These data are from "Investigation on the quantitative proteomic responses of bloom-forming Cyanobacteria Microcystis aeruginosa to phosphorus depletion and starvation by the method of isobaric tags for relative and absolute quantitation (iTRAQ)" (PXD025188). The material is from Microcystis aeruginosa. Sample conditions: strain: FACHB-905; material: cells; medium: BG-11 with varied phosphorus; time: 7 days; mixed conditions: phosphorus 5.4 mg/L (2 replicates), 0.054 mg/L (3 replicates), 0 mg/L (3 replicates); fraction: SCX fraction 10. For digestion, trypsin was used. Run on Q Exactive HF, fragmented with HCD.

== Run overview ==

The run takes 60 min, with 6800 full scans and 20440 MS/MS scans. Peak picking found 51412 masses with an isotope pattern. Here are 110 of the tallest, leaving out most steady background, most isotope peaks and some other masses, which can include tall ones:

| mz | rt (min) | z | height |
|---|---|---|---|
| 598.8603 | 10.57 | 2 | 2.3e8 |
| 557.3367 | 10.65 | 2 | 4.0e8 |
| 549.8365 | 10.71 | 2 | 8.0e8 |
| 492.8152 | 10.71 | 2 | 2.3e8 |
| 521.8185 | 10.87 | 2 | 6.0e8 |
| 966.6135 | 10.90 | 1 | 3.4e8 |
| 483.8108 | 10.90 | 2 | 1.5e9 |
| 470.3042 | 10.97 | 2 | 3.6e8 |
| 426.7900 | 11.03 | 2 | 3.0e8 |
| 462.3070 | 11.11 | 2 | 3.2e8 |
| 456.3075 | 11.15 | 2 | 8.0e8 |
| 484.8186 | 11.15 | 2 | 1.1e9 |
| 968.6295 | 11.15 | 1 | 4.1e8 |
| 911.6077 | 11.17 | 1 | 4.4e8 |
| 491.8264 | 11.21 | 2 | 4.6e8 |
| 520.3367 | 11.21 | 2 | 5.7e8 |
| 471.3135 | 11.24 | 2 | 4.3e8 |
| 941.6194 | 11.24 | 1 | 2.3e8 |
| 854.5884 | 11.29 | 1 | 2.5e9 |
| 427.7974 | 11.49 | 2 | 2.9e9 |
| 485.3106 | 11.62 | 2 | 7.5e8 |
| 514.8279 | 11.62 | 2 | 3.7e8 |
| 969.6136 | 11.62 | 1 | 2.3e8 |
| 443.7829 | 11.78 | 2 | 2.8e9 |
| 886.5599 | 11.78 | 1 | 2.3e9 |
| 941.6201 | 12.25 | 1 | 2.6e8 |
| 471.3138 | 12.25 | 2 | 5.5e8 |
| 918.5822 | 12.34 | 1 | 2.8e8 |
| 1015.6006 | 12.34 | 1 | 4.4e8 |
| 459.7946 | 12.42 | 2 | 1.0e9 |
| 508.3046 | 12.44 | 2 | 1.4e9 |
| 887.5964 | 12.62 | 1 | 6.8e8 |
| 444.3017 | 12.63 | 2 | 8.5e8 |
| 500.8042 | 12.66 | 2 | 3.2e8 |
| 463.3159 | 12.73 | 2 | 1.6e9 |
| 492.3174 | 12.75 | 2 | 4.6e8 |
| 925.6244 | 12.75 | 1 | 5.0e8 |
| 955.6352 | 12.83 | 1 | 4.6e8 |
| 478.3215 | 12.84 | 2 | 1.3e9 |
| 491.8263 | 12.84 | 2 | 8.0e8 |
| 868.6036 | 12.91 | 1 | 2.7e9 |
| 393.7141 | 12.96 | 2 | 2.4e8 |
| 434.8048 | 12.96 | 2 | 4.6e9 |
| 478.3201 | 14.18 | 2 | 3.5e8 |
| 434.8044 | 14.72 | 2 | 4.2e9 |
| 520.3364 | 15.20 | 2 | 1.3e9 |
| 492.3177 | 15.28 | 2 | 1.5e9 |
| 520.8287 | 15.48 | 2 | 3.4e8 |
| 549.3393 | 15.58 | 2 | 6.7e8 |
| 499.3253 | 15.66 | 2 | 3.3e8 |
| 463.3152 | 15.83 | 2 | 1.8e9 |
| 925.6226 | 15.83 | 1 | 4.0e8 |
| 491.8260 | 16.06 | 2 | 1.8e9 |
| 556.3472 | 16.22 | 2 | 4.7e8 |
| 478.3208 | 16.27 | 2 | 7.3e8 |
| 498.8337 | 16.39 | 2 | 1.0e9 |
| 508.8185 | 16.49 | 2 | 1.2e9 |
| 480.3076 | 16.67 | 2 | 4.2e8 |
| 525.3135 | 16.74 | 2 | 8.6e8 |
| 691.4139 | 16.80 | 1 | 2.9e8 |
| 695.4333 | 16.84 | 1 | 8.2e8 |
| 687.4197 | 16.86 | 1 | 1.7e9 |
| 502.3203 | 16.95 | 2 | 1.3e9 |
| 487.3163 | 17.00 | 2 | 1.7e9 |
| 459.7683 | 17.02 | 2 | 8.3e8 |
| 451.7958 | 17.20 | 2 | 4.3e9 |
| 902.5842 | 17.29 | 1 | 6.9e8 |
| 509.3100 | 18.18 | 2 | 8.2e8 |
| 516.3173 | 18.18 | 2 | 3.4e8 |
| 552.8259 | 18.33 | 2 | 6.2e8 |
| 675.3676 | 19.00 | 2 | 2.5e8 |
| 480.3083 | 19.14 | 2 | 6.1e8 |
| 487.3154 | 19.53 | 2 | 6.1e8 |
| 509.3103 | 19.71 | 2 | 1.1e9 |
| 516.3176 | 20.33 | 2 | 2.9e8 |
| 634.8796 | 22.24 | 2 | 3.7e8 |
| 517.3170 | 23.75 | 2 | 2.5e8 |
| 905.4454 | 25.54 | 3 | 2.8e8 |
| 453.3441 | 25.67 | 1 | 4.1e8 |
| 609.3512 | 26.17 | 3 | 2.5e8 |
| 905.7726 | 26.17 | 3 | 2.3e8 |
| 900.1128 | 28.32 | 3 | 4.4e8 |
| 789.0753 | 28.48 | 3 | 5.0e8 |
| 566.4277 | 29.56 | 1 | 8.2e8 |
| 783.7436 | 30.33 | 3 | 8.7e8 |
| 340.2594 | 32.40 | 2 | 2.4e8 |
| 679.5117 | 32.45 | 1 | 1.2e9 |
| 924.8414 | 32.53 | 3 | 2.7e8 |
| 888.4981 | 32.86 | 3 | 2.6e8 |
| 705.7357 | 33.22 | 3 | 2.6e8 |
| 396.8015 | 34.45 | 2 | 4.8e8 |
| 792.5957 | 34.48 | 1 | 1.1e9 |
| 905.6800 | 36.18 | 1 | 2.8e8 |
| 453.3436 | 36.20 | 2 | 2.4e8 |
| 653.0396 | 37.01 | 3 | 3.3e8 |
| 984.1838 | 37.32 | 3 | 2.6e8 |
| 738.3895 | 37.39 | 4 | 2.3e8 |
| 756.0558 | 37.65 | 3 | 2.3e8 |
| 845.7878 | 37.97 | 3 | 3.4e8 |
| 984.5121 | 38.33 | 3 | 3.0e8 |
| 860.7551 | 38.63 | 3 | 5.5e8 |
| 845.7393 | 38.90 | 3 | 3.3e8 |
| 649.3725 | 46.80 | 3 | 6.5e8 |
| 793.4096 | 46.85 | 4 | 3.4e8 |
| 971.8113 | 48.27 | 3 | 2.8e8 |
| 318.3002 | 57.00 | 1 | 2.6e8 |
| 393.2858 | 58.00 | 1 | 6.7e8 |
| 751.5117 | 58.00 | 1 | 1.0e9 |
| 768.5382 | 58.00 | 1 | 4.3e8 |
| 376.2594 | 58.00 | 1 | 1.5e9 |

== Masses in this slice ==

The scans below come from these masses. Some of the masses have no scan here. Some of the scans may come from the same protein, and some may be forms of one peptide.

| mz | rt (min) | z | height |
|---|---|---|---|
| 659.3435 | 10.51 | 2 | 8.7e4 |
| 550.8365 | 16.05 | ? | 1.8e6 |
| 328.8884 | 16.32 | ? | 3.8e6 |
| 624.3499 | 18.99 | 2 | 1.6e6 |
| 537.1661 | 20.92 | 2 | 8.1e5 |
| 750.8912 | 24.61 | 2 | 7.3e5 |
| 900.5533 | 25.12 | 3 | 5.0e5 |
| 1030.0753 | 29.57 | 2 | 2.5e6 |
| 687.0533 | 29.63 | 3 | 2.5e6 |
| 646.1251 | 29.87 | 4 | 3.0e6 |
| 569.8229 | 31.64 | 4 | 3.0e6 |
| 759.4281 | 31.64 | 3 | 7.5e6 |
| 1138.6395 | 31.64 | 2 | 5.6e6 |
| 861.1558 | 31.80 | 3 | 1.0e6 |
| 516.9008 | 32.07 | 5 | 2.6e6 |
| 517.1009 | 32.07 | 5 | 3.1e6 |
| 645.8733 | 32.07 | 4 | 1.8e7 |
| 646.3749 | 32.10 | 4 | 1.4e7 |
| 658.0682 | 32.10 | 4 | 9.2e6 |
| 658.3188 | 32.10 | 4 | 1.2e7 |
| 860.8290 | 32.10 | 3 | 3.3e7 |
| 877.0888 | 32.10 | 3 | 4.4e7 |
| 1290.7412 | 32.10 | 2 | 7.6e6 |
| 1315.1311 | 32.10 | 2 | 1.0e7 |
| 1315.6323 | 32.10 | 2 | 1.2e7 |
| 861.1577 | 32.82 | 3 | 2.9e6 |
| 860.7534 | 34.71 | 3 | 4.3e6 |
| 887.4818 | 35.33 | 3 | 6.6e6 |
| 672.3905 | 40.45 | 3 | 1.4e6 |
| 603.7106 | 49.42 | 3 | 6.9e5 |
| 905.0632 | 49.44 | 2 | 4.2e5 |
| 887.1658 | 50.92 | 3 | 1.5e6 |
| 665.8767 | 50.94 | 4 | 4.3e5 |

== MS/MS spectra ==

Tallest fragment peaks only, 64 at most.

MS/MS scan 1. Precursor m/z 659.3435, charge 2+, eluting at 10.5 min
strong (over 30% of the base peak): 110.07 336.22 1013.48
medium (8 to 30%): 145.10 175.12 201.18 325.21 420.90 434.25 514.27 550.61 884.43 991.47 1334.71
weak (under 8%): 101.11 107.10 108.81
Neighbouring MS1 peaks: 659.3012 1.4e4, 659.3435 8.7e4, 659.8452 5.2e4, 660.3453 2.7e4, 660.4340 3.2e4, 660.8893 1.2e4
Annotated peaks: [(175.12, "y1 +R"), (514.27, "y5"), (884.43, "y8 +QQN"), (434.25, "b1 +(itraq8)-E")]
ID: (itraq8)-EQQNPQGGR (prob. 90%)
Protein: Ferredoxin--NADP reductase (petH, B0JT35)

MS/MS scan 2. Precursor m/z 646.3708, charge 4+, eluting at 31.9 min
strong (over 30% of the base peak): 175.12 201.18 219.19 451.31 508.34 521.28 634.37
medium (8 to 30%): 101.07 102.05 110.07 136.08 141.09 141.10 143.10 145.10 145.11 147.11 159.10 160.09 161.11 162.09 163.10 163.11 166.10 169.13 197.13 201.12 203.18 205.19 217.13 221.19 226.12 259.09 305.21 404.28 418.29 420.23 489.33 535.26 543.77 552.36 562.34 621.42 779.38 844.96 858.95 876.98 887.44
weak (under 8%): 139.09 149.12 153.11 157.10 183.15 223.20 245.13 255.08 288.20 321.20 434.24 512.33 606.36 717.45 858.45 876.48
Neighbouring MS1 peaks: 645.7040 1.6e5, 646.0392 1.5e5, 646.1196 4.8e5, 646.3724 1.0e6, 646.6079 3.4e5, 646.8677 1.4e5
Annotated peaks: [(451.31, "y1 +K(itraq8)"), (508.34, "y2 +G"), (621.42, "y3 +I"), (876.48, "y12++"), (521.28, "b2 +(itraq8)-TD"), (634.37, "b3 +I"), (858.95, "b12++"), (606.36, "a3"), (101.07, "immonium Q"), (136.08, "immonium Y"), (876.98, "y12++ 13C")]
ID: (itraq8)-TDIPVN(deam)IYRPNQPFIGK(itraq8) at M+1 (prob. 40%); alternatively (itraq8)-TDIPVNIYRPNQ(deam)PFIGK(itraq8) at M+1 (prob. 10%); alternatively another sequence or form (prob. 50%)
Protein: Ferredoxin--NADP reductase (petH, B0JT35), if the peptide is right

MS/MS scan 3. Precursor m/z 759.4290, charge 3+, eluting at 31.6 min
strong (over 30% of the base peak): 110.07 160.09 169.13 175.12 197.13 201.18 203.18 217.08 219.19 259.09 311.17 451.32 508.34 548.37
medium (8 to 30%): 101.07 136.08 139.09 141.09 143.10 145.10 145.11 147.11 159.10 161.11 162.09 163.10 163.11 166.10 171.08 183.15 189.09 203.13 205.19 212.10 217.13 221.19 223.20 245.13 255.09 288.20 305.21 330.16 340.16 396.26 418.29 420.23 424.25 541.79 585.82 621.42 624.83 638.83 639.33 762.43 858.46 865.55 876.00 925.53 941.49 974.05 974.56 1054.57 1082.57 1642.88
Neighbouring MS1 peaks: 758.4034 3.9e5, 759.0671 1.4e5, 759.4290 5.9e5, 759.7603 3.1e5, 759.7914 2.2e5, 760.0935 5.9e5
Annotated peaks: [(451.32, "y1 +K(itraq8)"), (508.34, "y2 +G"), (621.42, "y3 +I"), (865.55, "y5 +PF"), (762.43, "y10++"), (876.00, "y12++ +NI"), (925.53, "y13++ +V"), (974.05, "y14++ +P"), (217.08, "b2 +TD"), (330.16, "b3 +I"), (1054.57, "b9-H2O"), (189.09, "a2"), (311.17, "internal PVN"), (340.16, "internal PNQ"), (424.25, "internal IPVN"), (101.07, "immonium Q"), (136.08, "immonium Y"), (305.21, "cleaved tag")]
ID: TDIPVNIYRPNQPFIGK(itraq8) (prob. 99%)
Protein: Ferredoxin--NADP reductase (petH, B0JT35)

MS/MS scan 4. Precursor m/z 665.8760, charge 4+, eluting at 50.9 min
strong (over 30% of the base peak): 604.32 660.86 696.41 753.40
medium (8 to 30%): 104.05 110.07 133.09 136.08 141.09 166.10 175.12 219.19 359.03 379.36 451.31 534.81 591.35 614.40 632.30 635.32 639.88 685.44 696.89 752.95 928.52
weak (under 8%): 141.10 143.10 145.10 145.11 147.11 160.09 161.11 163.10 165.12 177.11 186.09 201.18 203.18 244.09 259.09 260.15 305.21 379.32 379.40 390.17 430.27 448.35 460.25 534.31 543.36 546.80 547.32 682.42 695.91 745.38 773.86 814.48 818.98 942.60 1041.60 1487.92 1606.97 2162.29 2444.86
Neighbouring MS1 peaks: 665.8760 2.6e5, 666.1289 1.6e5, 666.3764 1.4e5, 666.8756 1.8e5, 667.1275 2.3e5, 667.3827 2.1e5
Annotated peaks: [(175.12, "y1 +R"), (430.27, "y4 +LAA"), (543.36, "y5 +I"), (614.40, "y6 +A"), (685.44, "y7 +A"), (814.48, "y8 +E"), (928.52, "y9 +N"), (1041.60, "y10 +L"), (546.80, "b8++"), (604.32, "b9++ +D"), (660.86, "b10++ +L"), (753.40, "b12++ +AN"), (244.09, "internal GAD"), (305.21, "cleaved tag")]
ID: (itraq8)-RTPGFTGADLANLLNEAAILAAR at M+1 (prob. 99%)
Protein: ATP-dependent zinc metalloprotease FtsH (ftsH, B0JN40)

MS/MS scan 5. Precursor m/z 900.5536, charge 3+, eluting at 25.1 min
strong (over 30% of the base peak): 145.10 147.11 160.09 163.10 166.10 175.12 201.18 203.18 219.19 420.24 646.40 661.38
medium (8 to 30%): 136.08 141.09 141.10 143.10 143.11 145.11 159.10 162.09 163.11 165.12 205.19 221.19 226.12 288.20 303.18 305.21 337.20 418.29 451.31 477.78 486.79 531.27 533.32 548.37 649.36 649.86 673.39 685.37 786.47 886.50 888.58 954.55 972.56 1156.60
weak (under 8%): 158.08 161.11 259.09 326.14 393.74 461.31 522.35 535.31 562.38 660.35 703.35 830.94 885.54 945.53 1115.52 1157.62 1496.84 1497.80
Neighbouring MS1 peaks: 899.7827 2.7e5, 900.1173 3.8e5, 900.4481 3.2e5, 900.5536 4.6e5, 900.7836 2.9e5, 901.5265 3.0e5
Annotated peaks: [(451.31, "y1 +K(itraq8)"), (522.35, "y2 +A"), (888.58, "y6"), (420.24, "b1 +(itraq8)-D"), (533.32, "b2 +L"), (661.38, "b3 +Q"), (954.55, "b12++"), (305.21, "cleaved tag")]
ID: (itraq8)-DLQPQPQPVK(itraq8)APVAVAK(itraq8) at M+1 (prob. 99%)
Protein: DUF3155 domain-containing protein (MAE_14400, B0JU74)

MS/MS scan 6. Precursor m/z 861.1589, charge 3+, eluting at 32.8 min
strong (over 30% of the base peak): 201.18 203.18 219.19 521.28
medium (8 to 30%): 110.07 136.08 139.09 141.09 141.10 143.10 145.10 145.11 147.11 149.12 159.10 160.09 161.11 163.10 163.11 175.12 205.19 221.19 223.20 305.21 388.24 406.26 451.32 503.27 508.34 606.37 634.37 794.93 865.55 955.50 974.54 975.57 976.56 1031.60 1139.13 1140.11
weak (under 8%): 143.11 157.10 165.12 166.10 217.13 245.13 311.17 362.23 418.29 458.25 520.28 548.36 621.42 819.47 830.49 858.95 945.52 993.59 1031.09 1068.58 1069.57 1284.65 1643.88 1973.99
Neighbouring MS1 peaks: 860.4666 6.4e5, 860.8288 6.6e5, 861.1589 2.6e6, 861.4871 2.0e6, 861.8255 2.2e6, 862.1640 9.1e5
Relative to scan 3, this peptide measures about 305.19 Da heavier. The peaks in common include that scan's y1, y2, y3 and y5.
Annotated peaks: [(451.32, "y1 +K(itraq8)"), (508.34, "y2 +G"), (621.42, "y3 +I"), (865.55, "y5 +PF"), (993.59, "y6 +Q"), (974.54, "y14++"), (1031.09, "y15++ +I"), (406.26, "b1 +(itraq8)-T"), (521.28, "b2 +D"), (634.37, "b3 +I"), (830.49, "b5 +PV"), (945.52, "b6 +N(deam)"), (794.93, "b11++"), (858.95, "b12++ +Q"), (976.56, "y6-NH3"), (503.27, "b2-H2O"), (606.37, "a3"), (136.08, "immonium Y"), (305.21, "cleaved tag"), (1031.60, "y15++ 13C")]
ID: (itraq8)-TDIPVN(deam)IYRPNQPFIGK(itraq8) (prob. 70%); alternatively (itraq8)-TDIPVNIYRPN(deam)QPFIGK(itraq8) (prob. 30%)
The peaks do not settle the modification site.
Protein: Ferredoxin--NADP reductase (petH, B0JT35)

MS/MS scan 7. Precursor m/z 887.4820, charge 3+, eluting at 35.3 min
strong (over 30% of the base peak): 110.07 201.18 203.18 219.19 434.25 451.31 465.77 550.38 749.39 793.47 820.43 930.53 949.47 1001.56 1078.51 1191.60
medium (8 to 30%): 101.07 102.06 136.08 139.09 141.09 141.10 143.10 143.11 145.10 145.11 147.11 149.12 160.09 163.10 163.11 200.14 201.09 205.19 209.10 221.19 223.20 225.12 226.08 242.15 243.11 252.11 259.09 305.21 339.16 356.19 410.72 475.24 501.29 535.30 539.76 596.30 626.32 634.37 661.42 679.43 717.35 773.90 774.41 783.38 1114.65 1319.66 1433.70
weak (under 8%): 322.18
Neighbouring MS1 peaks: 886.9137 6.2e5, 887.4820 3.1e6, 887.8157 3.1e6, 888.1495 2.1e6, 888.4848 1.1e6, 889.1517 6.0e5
Annotated peaks: nothing assigned
ID: unidentified

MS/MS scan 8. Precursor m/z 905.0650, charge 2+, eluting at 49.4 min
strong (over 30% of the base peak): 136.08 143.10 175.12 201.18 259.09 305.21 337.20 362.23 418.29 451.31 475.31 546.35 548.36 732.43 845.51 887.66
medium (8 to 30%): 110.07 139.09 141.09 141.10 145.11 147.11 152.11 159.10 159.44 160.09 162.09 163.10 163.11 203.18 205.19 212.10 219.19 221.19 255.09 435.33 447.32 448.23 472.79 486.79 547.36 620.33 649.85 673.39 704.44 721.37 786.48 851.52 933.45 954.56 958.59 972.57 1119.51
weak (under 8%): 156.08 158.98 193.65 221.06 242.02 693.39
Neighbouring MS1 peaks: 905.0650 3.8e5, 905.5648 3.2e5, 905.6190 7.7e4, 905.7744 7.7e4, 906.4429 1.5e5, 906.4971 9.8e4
Annotated peaks: [(451.31, "y1 +K(itraq8)"), (548.36, "y2 +P"), (851.52, "y5 +FGV"), (362.23, "b1 +(itraq8)-G"), (475.31, "b2 +L"), (546.35, "b3 +A"), (732.43, "b4 +W"), (845.51, "b5 +L"), (958.59, "b6 +I"), (447.32, "a2"), (305.21, "cleaved tag")]
ID: (itraq8)-GLAWLIFGVPK(itraq8) (prob. 99%)
Protein: Ferredoxin--NADP reductase (petH, B0JT35)

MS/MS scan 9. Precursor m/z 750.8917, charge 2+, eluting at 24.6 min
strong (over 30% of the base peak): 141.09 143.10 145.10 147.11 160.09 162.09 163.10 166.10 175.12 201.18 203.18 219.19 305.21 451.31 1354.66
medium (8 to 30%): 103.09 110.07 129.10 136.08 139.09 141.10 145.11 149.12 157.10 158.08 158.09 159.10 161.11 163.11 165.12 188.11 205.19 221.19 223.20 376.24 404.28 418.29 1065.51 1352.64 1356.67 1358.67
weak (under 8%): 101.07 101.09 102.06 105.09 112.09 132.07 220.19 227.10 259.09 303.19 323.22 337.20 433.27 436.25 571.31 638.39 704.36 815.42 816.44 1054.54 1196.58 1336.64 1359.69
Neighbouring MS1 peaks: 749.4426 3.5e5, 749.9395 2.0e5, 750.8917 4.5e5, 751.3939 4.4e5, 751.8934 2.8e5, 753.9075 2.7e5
Annotated peaks: [(175.12, "y1 +R"), (815.42, "y8"), (1065.51, "y10 +YS"), (436.25, "b1 +(itraq8)-M"), (158.09, "y1-NH3"), (112.09, "immonium R-NH3"), (136.08, "immonium Y")]
ID: (itraq8)-MYSPSTLAGNR (prob. 90%)
Protein: Ferredoxin--NADP reductase (petH, B0JT35)

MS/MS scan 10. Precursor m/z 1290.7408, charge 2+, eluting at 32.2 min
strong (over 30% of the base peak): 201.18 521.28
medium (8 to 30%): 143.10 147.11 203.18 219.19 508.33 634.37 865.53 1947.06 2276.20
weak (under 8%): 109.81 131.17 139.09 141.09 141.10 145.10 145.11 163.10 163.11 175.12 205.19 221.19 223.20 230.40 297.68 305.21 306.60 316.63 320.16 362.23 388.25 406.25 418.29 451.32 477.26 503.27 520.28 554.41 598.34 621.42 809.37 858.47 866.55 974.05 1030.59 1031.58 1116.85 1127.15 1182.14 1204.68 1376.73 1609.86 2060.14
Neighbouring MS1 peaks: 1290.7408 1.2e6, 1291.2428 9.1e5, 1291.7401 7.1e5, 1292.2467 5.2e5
Compared with scan 3, the neutral mass is about 304.20 Da heavier. Recurring here: scan 3's y1, y2, y3, y5 and y14++. Shifted by that mass: that scan's b2 to 521.28, b3 to 634.37.
Annotated peaks: [(451.32, "y1 +K(itraq8)"), (508.33, "y2 +G"), (621.42, "y3 +I"), (865.53, "y5 +PF"), (1204.68, "y8 +PNQ"), (1947.06, "y14"), (974.05, "y14++"), (2060.14, "y15 +I"), (1030.59, "y15++"), (406.25, "b1 +(itraq8)-T"), (521.28, "b2 +D"), (634.37, "b3 +I"), (858.47, "b12++"), (503.27, "b2-H2O"), (305.21, "cleaved tag")]
ID: (itraq8)-TDIPVNIYRPNQPFIGK(itraq8) (prob. 99%)
Protein: Ferredoxin--NADP reductase (petH, B0JT35)

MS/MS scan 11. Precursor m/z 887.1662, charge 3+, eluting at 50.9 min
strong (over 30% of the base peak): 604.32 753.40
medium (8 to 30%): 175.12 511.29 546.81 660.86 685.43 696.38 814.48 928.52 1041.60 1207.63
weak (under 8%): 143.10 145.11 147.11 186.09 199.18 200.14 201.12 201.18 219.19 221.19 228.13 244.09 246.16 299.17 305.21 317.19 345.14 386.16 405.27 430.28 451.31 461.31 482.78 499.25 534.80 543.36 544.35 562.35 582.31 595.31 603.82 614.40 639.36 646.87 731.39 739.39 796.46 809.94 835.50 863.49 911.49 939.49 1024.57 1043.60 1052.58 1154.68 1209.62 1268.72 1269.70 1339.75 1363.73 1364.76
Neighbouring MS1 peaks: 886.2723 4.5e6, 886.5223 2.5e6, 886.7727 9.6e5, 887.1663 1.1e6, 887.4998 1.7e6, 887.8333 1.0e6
Annotated peaks: [(175.12, "y1 +R"), (246.16, "y2 +A"), (317.19, "y3 +A"), (430.28, "y4 +L"), (543.36, "y5 +I"), (614.40, "y6 +A"), (685.43, "y7 +A"), (814.48, "y8 +E"), (928.52, "y9 +N"), (1041.60, "y10 +L"), (1154.68, "y11 +L"), (1268.72, "y12 +N"), (1339.75, "y13 +A"), (461.31, "b1 +(itraq8)-R"), (562.35, "b2 +T"), (863.49, "b5 +PGF"), (482.78, "b6++ +T"), (511.29, "b7++ +G"), (546.81, "b8++ +A"), (1207.63, "b9 +D"), (604.32, "b9++"), (660.86, "b10++ +L"), (696.38, "b11++ +A"), (753.40, "b12++ +N"), (809.94, "b13++ +L"), (796.46, "y8-H2O"), (911.49, "y9-NH3"), (1024.57, "y10-NH3"), (544.35, "b2-H2O"), (595.31, "b9-H2O++"), (186.09, "internal AN"), (200.14, "internal NL-CO"), (228.13, "internal NL"), (244.09, "internal NE"), (299.17, "internal LAN"), (345.14, "internal TGAD"), (386.16, "internal NEAA"), (305.21, "cleaved tag")]
ID: (itraq8)-RTPGFTGADLANLLNEAAILAAR (prob. 99%)
Protein: ATP-dependent zinc metalloprotease FtsH (ftsH, B0JN40)

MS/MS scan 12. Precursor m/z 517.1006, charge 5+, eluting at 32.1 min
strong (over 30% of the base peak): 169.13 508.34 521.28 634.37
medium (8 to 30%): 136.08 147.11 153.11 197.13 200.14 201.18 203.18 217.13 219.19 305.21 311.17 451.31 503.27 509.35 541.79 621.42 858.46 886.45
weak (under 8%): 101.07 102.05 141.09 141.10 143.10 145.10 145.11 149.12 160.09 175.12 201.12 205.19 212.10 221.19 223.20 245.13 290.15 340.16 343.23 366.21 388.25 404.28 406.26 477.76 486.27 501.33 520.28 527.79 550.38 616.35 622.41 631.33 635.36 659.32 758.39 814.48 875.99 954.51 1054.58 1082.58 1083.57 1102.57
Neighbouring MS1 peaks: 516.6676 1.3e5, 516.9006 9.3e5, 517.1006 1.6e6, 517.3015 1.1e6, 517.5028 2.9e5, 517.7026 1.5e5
Annotated peaks: [(451.31, "y1 +K(itraq8)"), (508.34, "y2 +G"), (621.42, "y3 +I"), (875.99, "y12++"), (406.26, "b1 +(itraq8)-T"), (521.28, "b2 +D"), (634.37, "b3 +I"), (503.27, "b2-H2O"), (616.35, "b3-H2O"), (311.17, "internal PVN"), (340.16, "internal PNQ"), (101.07, "immonium Q"), (136.08, "immonium Y"), (305.21, "cleaved tag")]
ID: (itraq8)-TDIPVNIYRPNQPFIGK(itraq8) at M+1 (prob. 99%)
Protein: Ferredoxin--NADP reductase (petH, B0JT35)

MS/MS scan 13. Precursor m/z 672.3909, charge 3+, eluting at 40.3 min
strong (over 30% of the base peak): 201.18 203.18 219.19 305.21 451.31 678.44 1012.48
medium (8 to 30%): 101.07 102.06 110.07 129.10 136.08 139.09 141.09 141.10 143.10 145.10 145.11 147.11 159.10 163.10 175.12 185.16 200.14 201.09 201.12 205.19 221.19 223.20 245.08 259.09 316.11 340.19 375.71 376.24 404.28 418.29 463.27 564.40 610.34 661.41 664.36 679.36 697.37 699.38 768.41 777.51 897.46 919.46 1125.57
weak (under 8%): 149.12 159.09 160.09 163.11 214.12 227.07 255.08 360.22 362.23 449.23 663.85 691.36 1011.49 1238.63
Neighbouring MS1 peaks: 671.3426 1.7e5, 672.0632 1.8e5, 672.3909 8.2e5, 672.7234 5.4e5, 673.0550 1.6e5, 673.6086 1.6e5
Annotated peaks: [(451.31, "y1 +K(itraq8)"), (564.40, "y2 +L"), (678.44, "y3 +N"), (777.51, "y4 +V"), (376.24, "b1 +(itraq8)-A"), (463.27, "b2 +S"), (610.34, "b3 +F"), (697.37, "b4 +S"), (768.41, "b5 +A"), (897.46, "b6 +E"), (1012.48, "b7 +D"), (1125.57, "b8 +L"), (1238.63, "b9 +L"), (661.41, "y3-NH3"), (679.36, "b4-H2O"), (316.11, "internal AED"), (102.06, "immonium E"), (305.21, "cleaved tag")]
ID: (itraq8)-ASFSAEDLLVNLK(itraq8) (prob. 99%)
Protein: Large ribosomal subunit protein uL1 (rplA, B0JNQ5)

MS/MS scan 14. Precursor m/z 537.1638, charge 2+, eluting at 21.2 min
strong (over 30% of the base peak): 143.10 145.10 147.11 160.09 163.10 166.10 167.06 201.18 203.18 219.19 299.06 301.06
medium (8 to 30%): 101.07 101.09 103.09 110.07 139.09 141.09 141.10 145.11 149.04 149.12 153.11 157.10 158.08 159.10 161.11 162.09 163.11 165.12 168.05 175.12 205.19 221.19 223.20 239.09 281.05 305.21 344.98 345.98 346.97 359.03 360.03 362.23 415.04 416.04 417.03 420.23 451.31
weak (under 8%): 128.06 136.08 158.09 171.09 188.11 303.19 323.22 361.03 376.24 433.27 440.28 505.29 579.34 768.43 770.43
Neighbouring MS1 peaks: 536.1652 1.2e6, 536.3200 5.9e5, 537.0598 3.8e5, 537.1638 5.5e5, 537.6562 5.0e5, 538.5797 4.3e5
Annotated peaks: nothing assigned
ID: unknown

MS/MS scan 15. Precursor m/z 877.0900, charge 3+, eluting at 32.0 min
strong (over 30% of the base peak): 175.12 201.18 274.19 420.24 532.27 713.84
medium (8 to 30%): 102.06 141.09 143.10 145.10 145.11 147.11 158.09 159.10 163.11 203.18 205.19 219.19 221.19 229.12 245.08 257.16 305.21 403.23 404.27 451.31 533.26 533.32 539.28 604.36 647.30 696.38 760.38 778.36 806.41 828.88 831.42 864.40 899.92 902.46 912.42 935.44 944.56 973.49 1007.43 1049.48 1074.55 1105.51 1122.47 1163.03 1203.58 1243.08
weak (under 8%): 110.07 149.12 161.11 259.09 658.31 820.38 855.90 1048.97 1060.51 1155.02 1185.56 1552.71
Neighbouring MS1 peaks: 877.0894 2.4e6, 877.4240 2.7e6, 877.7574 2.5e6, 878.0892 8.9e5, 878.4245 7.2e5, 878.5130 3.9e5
Annotated peaks: [(175.12, "y1 +R"), (274.19, "y2 +V"), (403.23, "y3 +E"), (532.27, "y4 +E"), (647.30, "y5 +D"), (760.38, "y6 +I"), (831.42, "y7 +A"), (902.46, "y8 +A"), (973.49, "y9 +A"), (1074.55, "y10 +T"), (1203.58, "y11 +E"), (1552.71, "y14 +FSD"), (912.42, "y16++ +RD"), (1048.97, "y19++ +ASD"), (1105.51, "y20++ +I"), (420.24, "b1 +(itraq8)-D"), (533.32, "b2 +I"), (604.36, "b3 +A"), (806.41, "b5 +SD"), (539.28, "b7++ +RD"), (713.84, "b10++ +FSD"), (778.36, "b11++ +E"), (828.88, "b12++ +T"), (864.40, "b13++ +A"), (899.92, "b14++ +A"), (935.44, "b15++ +A"), (158.09, "y1-NH3"), (257.16, "y2-NH3"), (1185.56, "y11-H2O"), (1060.51, "b7-NH3"), (229.12, "internal ID"), (245.08, "internal DE"), (259.09, "internal EE"), (102.06, "immonium E")]
ID: (itraq8)-DIASDRDFSDETAAAIDEEVR (prob. 99%)
Protein: ATP-dependent zinc metalloprotease FtsH (ftsH, B0JN40)

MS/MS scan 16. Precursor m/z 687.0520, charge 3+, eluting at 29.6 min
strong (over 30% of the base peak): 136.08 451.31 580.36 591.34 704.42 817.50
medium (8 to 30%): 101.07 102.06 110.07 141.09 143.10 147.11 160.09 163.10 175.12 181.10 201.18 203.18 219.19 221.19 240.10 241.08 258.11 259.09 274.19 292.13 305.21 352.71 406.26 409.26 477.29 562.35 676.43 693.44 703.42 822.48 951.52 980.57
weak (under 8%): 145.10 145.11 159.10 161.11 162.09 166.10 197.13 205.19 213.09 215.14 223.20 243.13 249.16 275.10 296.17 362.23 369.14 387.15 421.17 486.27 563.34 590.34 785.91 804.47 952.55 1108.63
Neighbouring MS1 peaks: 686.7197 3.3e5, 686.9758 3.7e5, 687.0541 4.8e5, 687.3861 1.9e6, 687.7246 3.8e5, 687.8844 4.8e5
Annotated peaks: [(451.31, "y1 +K(itraq8)"), (580.36, "y2 +E"), (693.44, "y3 +L"), (822.48, "y4 +E"), (951.52, "y5 +E"), (406.26, "b1 +(itraq8)-T"), (477.29, "b2 +A"), (591.34, "b3 +N"), (704.42, "b4 +I"), (817.50, "b5 +L"), (980.57, "b6 +Y"), (1108.63, "b7 +Q"), (562.35, "y2-H2O"), (804.47, "y4-H2O"), (563.34, "a3"), (676.43, "a4"), (215.14, "internal EL-CO"), (240.10, "internal QE-H2O"), (241.08, "internal EE-H2O"), (243.13, "internal EL"), (258.11, "internal QE"), (259.09, "internal EE"), (292.13, "internal YQ"), (369.14, "internal QEE-H2O"), (387.15, "internal QEE"), (101.07, "immonium Q"), (102.06, "immonium E"), (136.08, "immonium Y")]
ID: (itraq8)-TANILYQEELEK(itraq8) (prob. 99%)
Protein: Ferredoxin--NADP reductase (petH, B0JT35)

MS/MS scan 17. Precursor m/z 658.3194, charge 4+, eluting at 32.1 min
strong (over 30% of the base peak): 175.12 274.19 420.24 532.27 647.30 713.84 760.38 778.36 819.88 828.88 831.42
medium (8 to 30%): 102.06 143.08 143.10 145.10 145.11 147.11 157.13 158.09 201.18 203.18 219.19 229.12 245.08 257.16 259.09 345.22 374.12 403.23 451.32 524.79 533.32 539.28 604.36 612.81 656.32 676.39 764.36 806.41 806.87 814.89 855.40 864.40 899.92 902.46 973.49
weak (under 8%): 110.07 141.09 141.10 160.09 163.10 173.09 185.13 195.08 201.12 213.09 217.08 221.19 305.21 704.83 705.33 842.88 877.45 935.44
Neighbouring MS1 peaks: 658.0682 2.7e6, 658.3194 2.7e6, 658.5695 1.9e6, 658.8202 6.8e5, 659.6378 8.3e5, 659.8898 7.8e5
Annotated peaks: [(175.12, "y1 +R"), (274.19, "y2 +V"), (403.23, "y3 +E"), (532.27, "y4 +E"), (647.30, "y5 +D"), (760.38, "y6 +I"), (831.42, "y7 +A"), (902.46, "y8 +A"), (973.49, "y9 +A"), (420.24, "b1 +(itraq8)-D"), (533.32, "b2 +I"), (604.36, "b3 +A"), (539.28, "b7++"), (612.81, "b8++ +F"), (656.32, "b9++ +S"), (713.84, "b10++ +D"), (778.36, "b11++ +E"), (828.88, "b12++ +T"), (864.40, "b13++ +A"), (899.92, "b14++ +A"), (935.44, "b15++ +A"), (158.09, "y1-NH3"), (257.16, "y2-NH3"), (704.83, "b10-H2O++"), (705.33, "b10-NH3++"), (819.88, "b12-H2O++"), (855.40, "b13-H2O++"), (143.08, "internal AA"), (157.13, "internal IA-CO"), (173.09, "internal TA"), (185.13, "internal IA"), (201.12, "internal ID-CO"), (217.08, "internal DE-CO"), (229.12, "internal ID"), (245.08, "internal DE"), (259.09, "internal EE"), (374.12, "internal DEE"), (102.06, "immonium E"), (305.21, "cleaved tag")]
ID: (itraq8)-DIASDRDFSDETAAAIDEEVR at M+1 (prob. 99%)
Protein: ATP-dependent zinc metalloprotease FtsH (ftsH, B0JN40)

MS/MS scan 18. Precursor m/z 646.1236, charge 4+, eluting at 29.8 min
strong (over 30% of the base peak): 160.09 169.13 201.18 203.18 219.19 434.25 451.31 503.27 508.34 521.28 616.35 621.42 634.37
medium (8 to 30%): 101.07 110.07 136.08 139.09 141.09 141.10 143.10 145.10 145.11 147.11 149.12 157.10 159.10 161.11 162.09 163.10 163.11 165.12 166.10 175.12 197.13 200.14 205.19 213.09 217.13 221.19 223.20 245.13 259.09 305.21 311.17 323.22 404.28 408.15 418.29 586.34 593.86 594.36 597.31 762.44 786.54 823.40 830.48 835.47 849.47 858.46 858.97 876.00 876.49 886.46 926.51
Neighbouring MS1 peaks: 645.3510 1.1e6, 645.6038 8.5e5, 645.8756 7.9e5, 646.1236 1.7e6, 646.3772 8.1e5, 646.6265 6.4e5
Annotated peaks: [(451.31, "y1 +K(itraq8)"), (508.34, "y2 +G"), (621.42, "y3 +I"), (762.44, "y10++"), (876.00, "y12++ +NI"), (521.28, "b2 +(itraq8)-TD"), (634.37, "b3 +I"), (830.48, "b5 +PV"), (858.46, "b12++"), (503.27, "b2-H2O"), (616.35, "b3-H2O"), (926.51, "b6-H2O"), (849.47, "b12-H2O++"), (311.17, "internal PVN"), (101.07, "immonium Q"), (136.08, "immonium Y")]
ID: (itraq8)-TDIPVNIYRPNQPFIGK(itraq8) at M+1 (prob. 95%)
Protein: Ferredoxin--NADP reductase (petH, B0JT35)

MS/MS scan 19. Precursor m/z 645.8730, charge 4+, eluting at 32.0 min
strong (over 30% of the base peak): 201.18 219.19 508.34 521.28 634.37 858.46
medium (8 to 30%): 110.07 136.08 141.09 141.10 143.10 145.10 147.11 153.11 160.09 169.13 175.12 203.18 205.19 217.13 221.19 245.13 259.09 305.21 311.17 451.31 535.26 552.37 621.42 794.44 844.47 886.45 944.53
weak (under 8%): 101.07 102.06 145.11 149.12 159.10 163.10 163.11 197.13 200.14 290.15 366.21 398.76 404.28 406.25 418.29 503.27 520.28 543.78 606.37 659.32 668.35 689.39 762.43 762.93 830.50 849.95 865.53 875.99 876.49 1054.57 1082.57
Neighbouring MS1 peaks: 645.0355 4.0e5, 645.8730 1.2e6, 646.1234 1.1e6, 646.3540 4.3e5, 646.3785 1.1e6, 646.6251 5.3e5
Same neutral mass as scan 10, in a different charge state and at about the same time. Shared peaks include scan 10's b1, b2, b3, b12++, y1, y2 and y3.
Annotated peaks: [(451.31, "y1 +K(itraq8)"), (508.34, "y2 +G"), (621.42, "y3 +I"), (762.43, "y10++"), (875.99, "y12++ +NI"), (406.25, "b1 +(itraq8)-T"), (521.28, "b2 +D"), (634.37, "b3 +I"), (944.53, "b6 +PVN"), (794.44, "b11++"), (858.46, "b12++ +Q"), (503.27, "b2-H2O"), (849.95, "b12-NH3++"), (606.37, "a3"), (169.13, "internal PV-CO"), (197.13, "internal PV"), (217.13, "internal PF-CO"), (245.13, "internal PF"), (311.17, "internal PVN"), (101.07, "immonium Q"), (136.08, "immonium Y"), (305.21, "cleaved tag"), (762.93, "y10++ 13C"), (876.49, "y12++ 13C")]
ID: (itraq8)-TDIPVNIYRPNQPFIGK(itraq8) (prob. 99%)
Protein: Ferredoxin--NADP reductase (petH, B0JT35)

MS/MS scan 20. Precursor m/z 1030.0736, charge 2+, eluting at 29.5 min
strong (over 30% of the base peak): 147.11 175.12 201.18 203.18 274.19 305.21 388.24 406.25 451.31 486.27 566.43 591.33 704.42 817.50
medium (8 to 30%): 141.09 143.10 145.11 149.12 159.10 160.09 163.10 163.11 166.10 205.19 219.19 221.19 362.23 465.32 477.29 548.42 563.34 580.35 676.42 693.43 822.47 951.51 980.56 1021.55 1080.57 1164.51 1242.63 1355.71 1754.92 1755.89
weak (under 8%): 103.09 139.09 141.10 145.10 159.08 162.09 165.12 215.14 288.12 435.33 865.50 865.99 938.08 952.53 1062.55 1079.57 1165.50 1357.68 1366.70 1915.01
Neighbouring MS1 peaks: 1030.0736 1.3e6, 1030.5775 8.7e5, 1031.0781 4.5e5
The same neutral mass as scan 16, at another charge and at about the same time. Recurring here: that scan's b4, b5, b6, y1, y2, y3, y4 and y5.
Annotated peaks: [(451.31, "y1 +K(itraq8)"), (580.35, "y2 +E"), (693.43, "y3 +L"), (822.47, "y4 +E"), (951.51, "y5 +E"), (1079.57, "y6 +Q"), (1242.63, "y7 +Y"), (1355.71, "y8 +L"), (406.25, "b1 +(itraq8)-T"), (477.29, "b2 +A"), (591.33, "b3 +N"), (704.42, "b4 +I"), (817.50, "b5 +L"), (980.56, "b6 +Y"), (1366.70, "b9 +QEE"), (676.42, "y3-NH3"), (1062.55, "y6-NH3"), (563.34, "a3"), (1021.55, "prec-NH3++"), (305.21, "cleaved tag"), (1080.57, "y6 13C")]
ID: (itraq8)-TANILYQEELEK(itraq8) (prob. 99%)
Protein: Ferredoxin--NADP reductase (petH, B0JT35)

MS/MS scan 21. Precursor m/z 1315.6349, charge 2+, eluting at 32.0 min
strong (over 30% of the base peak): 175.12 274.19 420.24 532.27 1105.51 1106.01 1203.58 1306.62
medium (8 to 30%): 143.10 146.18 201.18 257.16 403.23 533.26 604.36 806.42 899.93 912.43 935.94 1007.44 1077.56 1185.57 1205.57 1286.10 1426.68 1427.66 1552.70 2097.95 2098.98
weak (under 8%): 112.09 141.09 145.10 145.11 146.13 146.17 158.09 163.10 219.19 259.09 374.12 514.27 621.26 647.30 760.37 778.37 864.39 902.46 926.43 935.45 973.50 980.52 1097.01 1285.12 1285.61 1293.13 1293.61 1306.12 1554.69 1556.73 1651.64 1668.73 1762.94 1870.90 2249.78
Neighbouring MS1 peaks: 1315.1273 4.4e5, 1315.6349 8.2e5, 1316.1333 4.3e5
Annotated peaks: [(175.12, "y1 +R"), (274.19, "y2 +V"), (403.23, "y3 +E"), (532.27, "y4 +E"), (647.30, "y5 +D"), (760.37, "y6 +I"), (902.46, "y8 +AA"), (973.50, "y9 +A"), (1203.58, "y11 +ET"), (1552.70, "y14 +FSD"), (912.43, "y16++ +RD"), (1105.51, "y20++"), (420.24, "b1 +(itraq8)-D"), (604.36, "b3 +IA"), (806.42, "b5 +SD"), (1077.56, "b7 +RD"), (1426.68, "b10 +FSD"), (778.37, "b11++ +E"), (864.39, "b13++ +TA"), (899.93, "b14++ +A"), (935.45, "b15++ +A"), (158.09, "y1-NH3"), (257.16, "y2-NH3"), (514.27, "y4-H2O"), (1185.57, "y11-H2O"), (1097.01, "y20-NH3++"), (926.43, "b15-H2O++"), (1306.12, "prec-H2O++"), (1306.62, "prec-NH3++"), (259.09, "internal EE"), (374.12, "internal DEE"), (112.09, "immonium R-NH3"), (1106.01, "y20++ 13C")]
ID: (itraq8)-DIASDRDFSDETAAAIDEEVR at M+1 (prob. 99%)
Protein: ATP-dependent zinc metalloprotease FtsH (ftsH, B0JN40)

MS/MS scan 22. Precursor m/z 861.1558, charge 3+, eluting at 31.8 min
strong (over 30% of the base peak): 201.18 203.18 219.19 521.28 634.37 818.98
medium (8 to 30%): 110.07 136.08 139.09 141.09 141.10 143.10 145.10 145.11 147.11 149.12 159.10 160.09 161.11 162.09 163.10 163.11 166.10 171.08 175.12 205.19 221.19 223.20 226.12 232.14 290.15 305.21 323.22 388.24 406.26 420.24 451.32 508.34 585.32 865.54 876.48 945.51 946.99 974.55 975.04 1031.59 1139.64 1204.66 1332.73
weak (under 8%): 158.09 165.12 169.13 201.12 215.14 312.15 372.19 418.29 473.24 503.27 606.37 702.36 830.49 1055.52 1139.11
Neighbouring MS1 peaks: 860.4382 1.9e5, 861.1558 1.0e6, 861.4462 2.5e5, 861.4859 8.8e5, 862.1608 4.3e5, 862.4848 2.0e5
Against scan 10, the neutral mass is about 0.98 Da heavier. The peaks in common include scan 10's b1, b2, b3, y1, y2 and y5. Moved by the same mass, divided by the ion's charge: that scan's y14++ to 974.55.
Annotated peaks: [(451.32, "y1 +K(itraq8)"), (508.34, "y2 +G"), (865.54, "y5 +PFI"), (818.98, "y11++"), (876.48, "y12++ +N(deam)"), (974.55, "y14++ +PV"), (406.26, "b1 +(itraq8)-T"), (521.28, "b2 +D"), (634.37, "b3 +I"), (830.49, "b5 +PV"), (945.51, "b6 +N(deam)"), (503.27, "b2-H2O"), (606.37, "a3"), (312.15, "internal PVN(deam)"), (136.08, "immonium Y"), (305.21, "cleaved tag")]
ID: (itraq8)-TDIPVN(deam)IYRPNQPFIGK(itraq8) (prob. 98%)
Protein: Ferredoxin--NADP reductase (petH, B0JT35)

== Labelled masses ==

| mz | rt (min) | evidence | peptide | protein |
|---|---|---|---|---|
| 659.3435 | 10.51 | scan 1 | (itraq8)-EQQNPQGGR | petH |
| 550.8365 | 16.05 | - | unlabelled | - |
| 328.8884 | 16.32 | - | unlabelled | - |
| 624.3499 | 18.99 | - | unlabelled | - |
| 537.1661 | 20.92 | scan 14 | unlabelled | - |
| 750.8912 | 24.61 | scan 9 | (itraq8)-MYSPSTLAGNR | petH |
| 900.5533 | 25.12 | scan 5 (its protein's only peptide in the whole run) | (itraq8)-DLQPQPQPVK(itraq8)APVAVAK(itraq8) at M+1 | DUF3155 domain-containing protein (B0JU74) (rests on one peptide) |
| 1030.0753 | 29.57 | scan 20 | (itraq8)-TANILYQEELEK(itraq8) | petH |
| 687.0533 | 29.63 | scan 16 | (itraq8)-TANILYQEELEK(itraq8) | petH |
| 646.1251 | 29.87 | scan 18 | (itraq8)-TDIPVNIYRPNQPFIGK(itraq8) at M+1 | petH |
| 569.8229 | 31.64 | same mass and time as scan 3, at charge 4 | TDIPVNIYRPNQPFIGK(itraq8) | petH |
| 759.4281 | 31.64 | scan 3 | TDIPVNIYRPNQPFIGK(itraq8) | petH |
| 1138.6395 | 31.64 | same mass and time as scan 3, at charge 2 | TDIPVNIYRPNQPFIGK(itraq8) | petH |
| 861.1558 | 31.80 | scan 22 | (itraq8)-TDIPVN(deam)IYRPNQPFIGK(itraq8) | petH |
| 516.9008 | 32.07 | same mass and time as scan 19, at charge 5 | (itraq8)-TDIPVNIYRPNQPFIGK(itraq8) | petH |
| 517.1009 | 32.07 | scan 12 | (itraq8)-TDIPVNIYRPNQPFIGK(itraq8) at M+1 | petH |
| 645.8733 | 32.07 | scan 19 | (itraq8)-TDIPVNIYRPNQPFIGK(itraq8) | petH |
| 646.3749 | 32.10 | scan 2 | (itraq8)-TDIPVN(deam)IYRPNQPFIGK(itraq8) at M+1 (only a guess) | petH, if the peptide is right |
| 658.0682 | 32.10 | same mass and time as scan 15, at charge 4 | (itraq8)-DIASDRDFSDETAAAIDEEVR | ftsH |
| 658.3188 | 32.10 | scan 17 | (itraq8)-DIASDRDFSDETAAAIDEEVR at M+1 | ftsH |
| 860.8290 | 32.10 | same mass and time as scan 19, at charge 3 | (itraq8)-TDIPVNIYRPNQPFIGK(itraq8) | petH |
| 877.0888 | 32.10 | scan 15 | (itraq8)-DIASDRDFSDETAAAIDEEVR | ftsH |
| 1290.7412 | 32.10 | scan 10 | (itraq8)-TDIPVNIYRPNQPFIGK(itraq8) | petH |
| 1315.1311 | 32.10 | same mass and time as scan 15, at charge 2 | (itraq8)-DIASDRDFSDETAAAIDEEVR | ftsH |
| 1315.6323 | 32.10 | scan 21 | (itraq8)-DIASDRDFSDETAAAIDEEVR at M+1 | ftsH |
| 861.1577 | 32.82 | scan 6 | (itraq8)-TDIPVN(deam)IYRPNQPFIGK(itraq8) (site uncertain) | petH |
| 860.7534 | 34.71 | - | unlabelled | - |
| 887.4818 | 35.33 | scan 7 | unlabelled | - |
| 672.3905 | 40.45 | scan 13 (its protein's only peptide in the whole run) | (itraq8)-ASFSAEDLLVNLK(itraq8) | rplA (rests on one peptide) |
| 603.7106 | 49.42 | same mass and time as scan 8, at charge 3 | (itraq8)-GLAWLIFGVPK(itraq8) | petH |
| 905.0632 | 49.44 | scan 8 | (itraq8)-GLAWLIFGVPK(itraq8) | petH |
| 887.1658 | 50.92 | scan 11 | (itraq8)-RTPGFTGADLANLLNEAAILAAR | ftsH |
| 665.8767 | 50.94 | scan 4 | (itraq8)-RTPGFTGADLANLLNEAAILAAR at M+1 | ftsH |

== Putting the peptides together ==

- Scans 1, 3, 6, 8, 9, 10, 12, 16, 18, 19, 20 and 22: 5 peptides of Ferredoxin--NADP reductase (petH, B0JT35). These scans cover residues 1-11, 108-124, 281-303 and 321-329 of its 399 residues. Scan 2 may belong here too.
- Scans 4, 11, 15, 17 and 21: 2 peptides of ATP-dependent zinc metalloprotease FtsH (ftsH, B0JN40). These scans cover residues 362-384 and 543-563 of its 617 residues.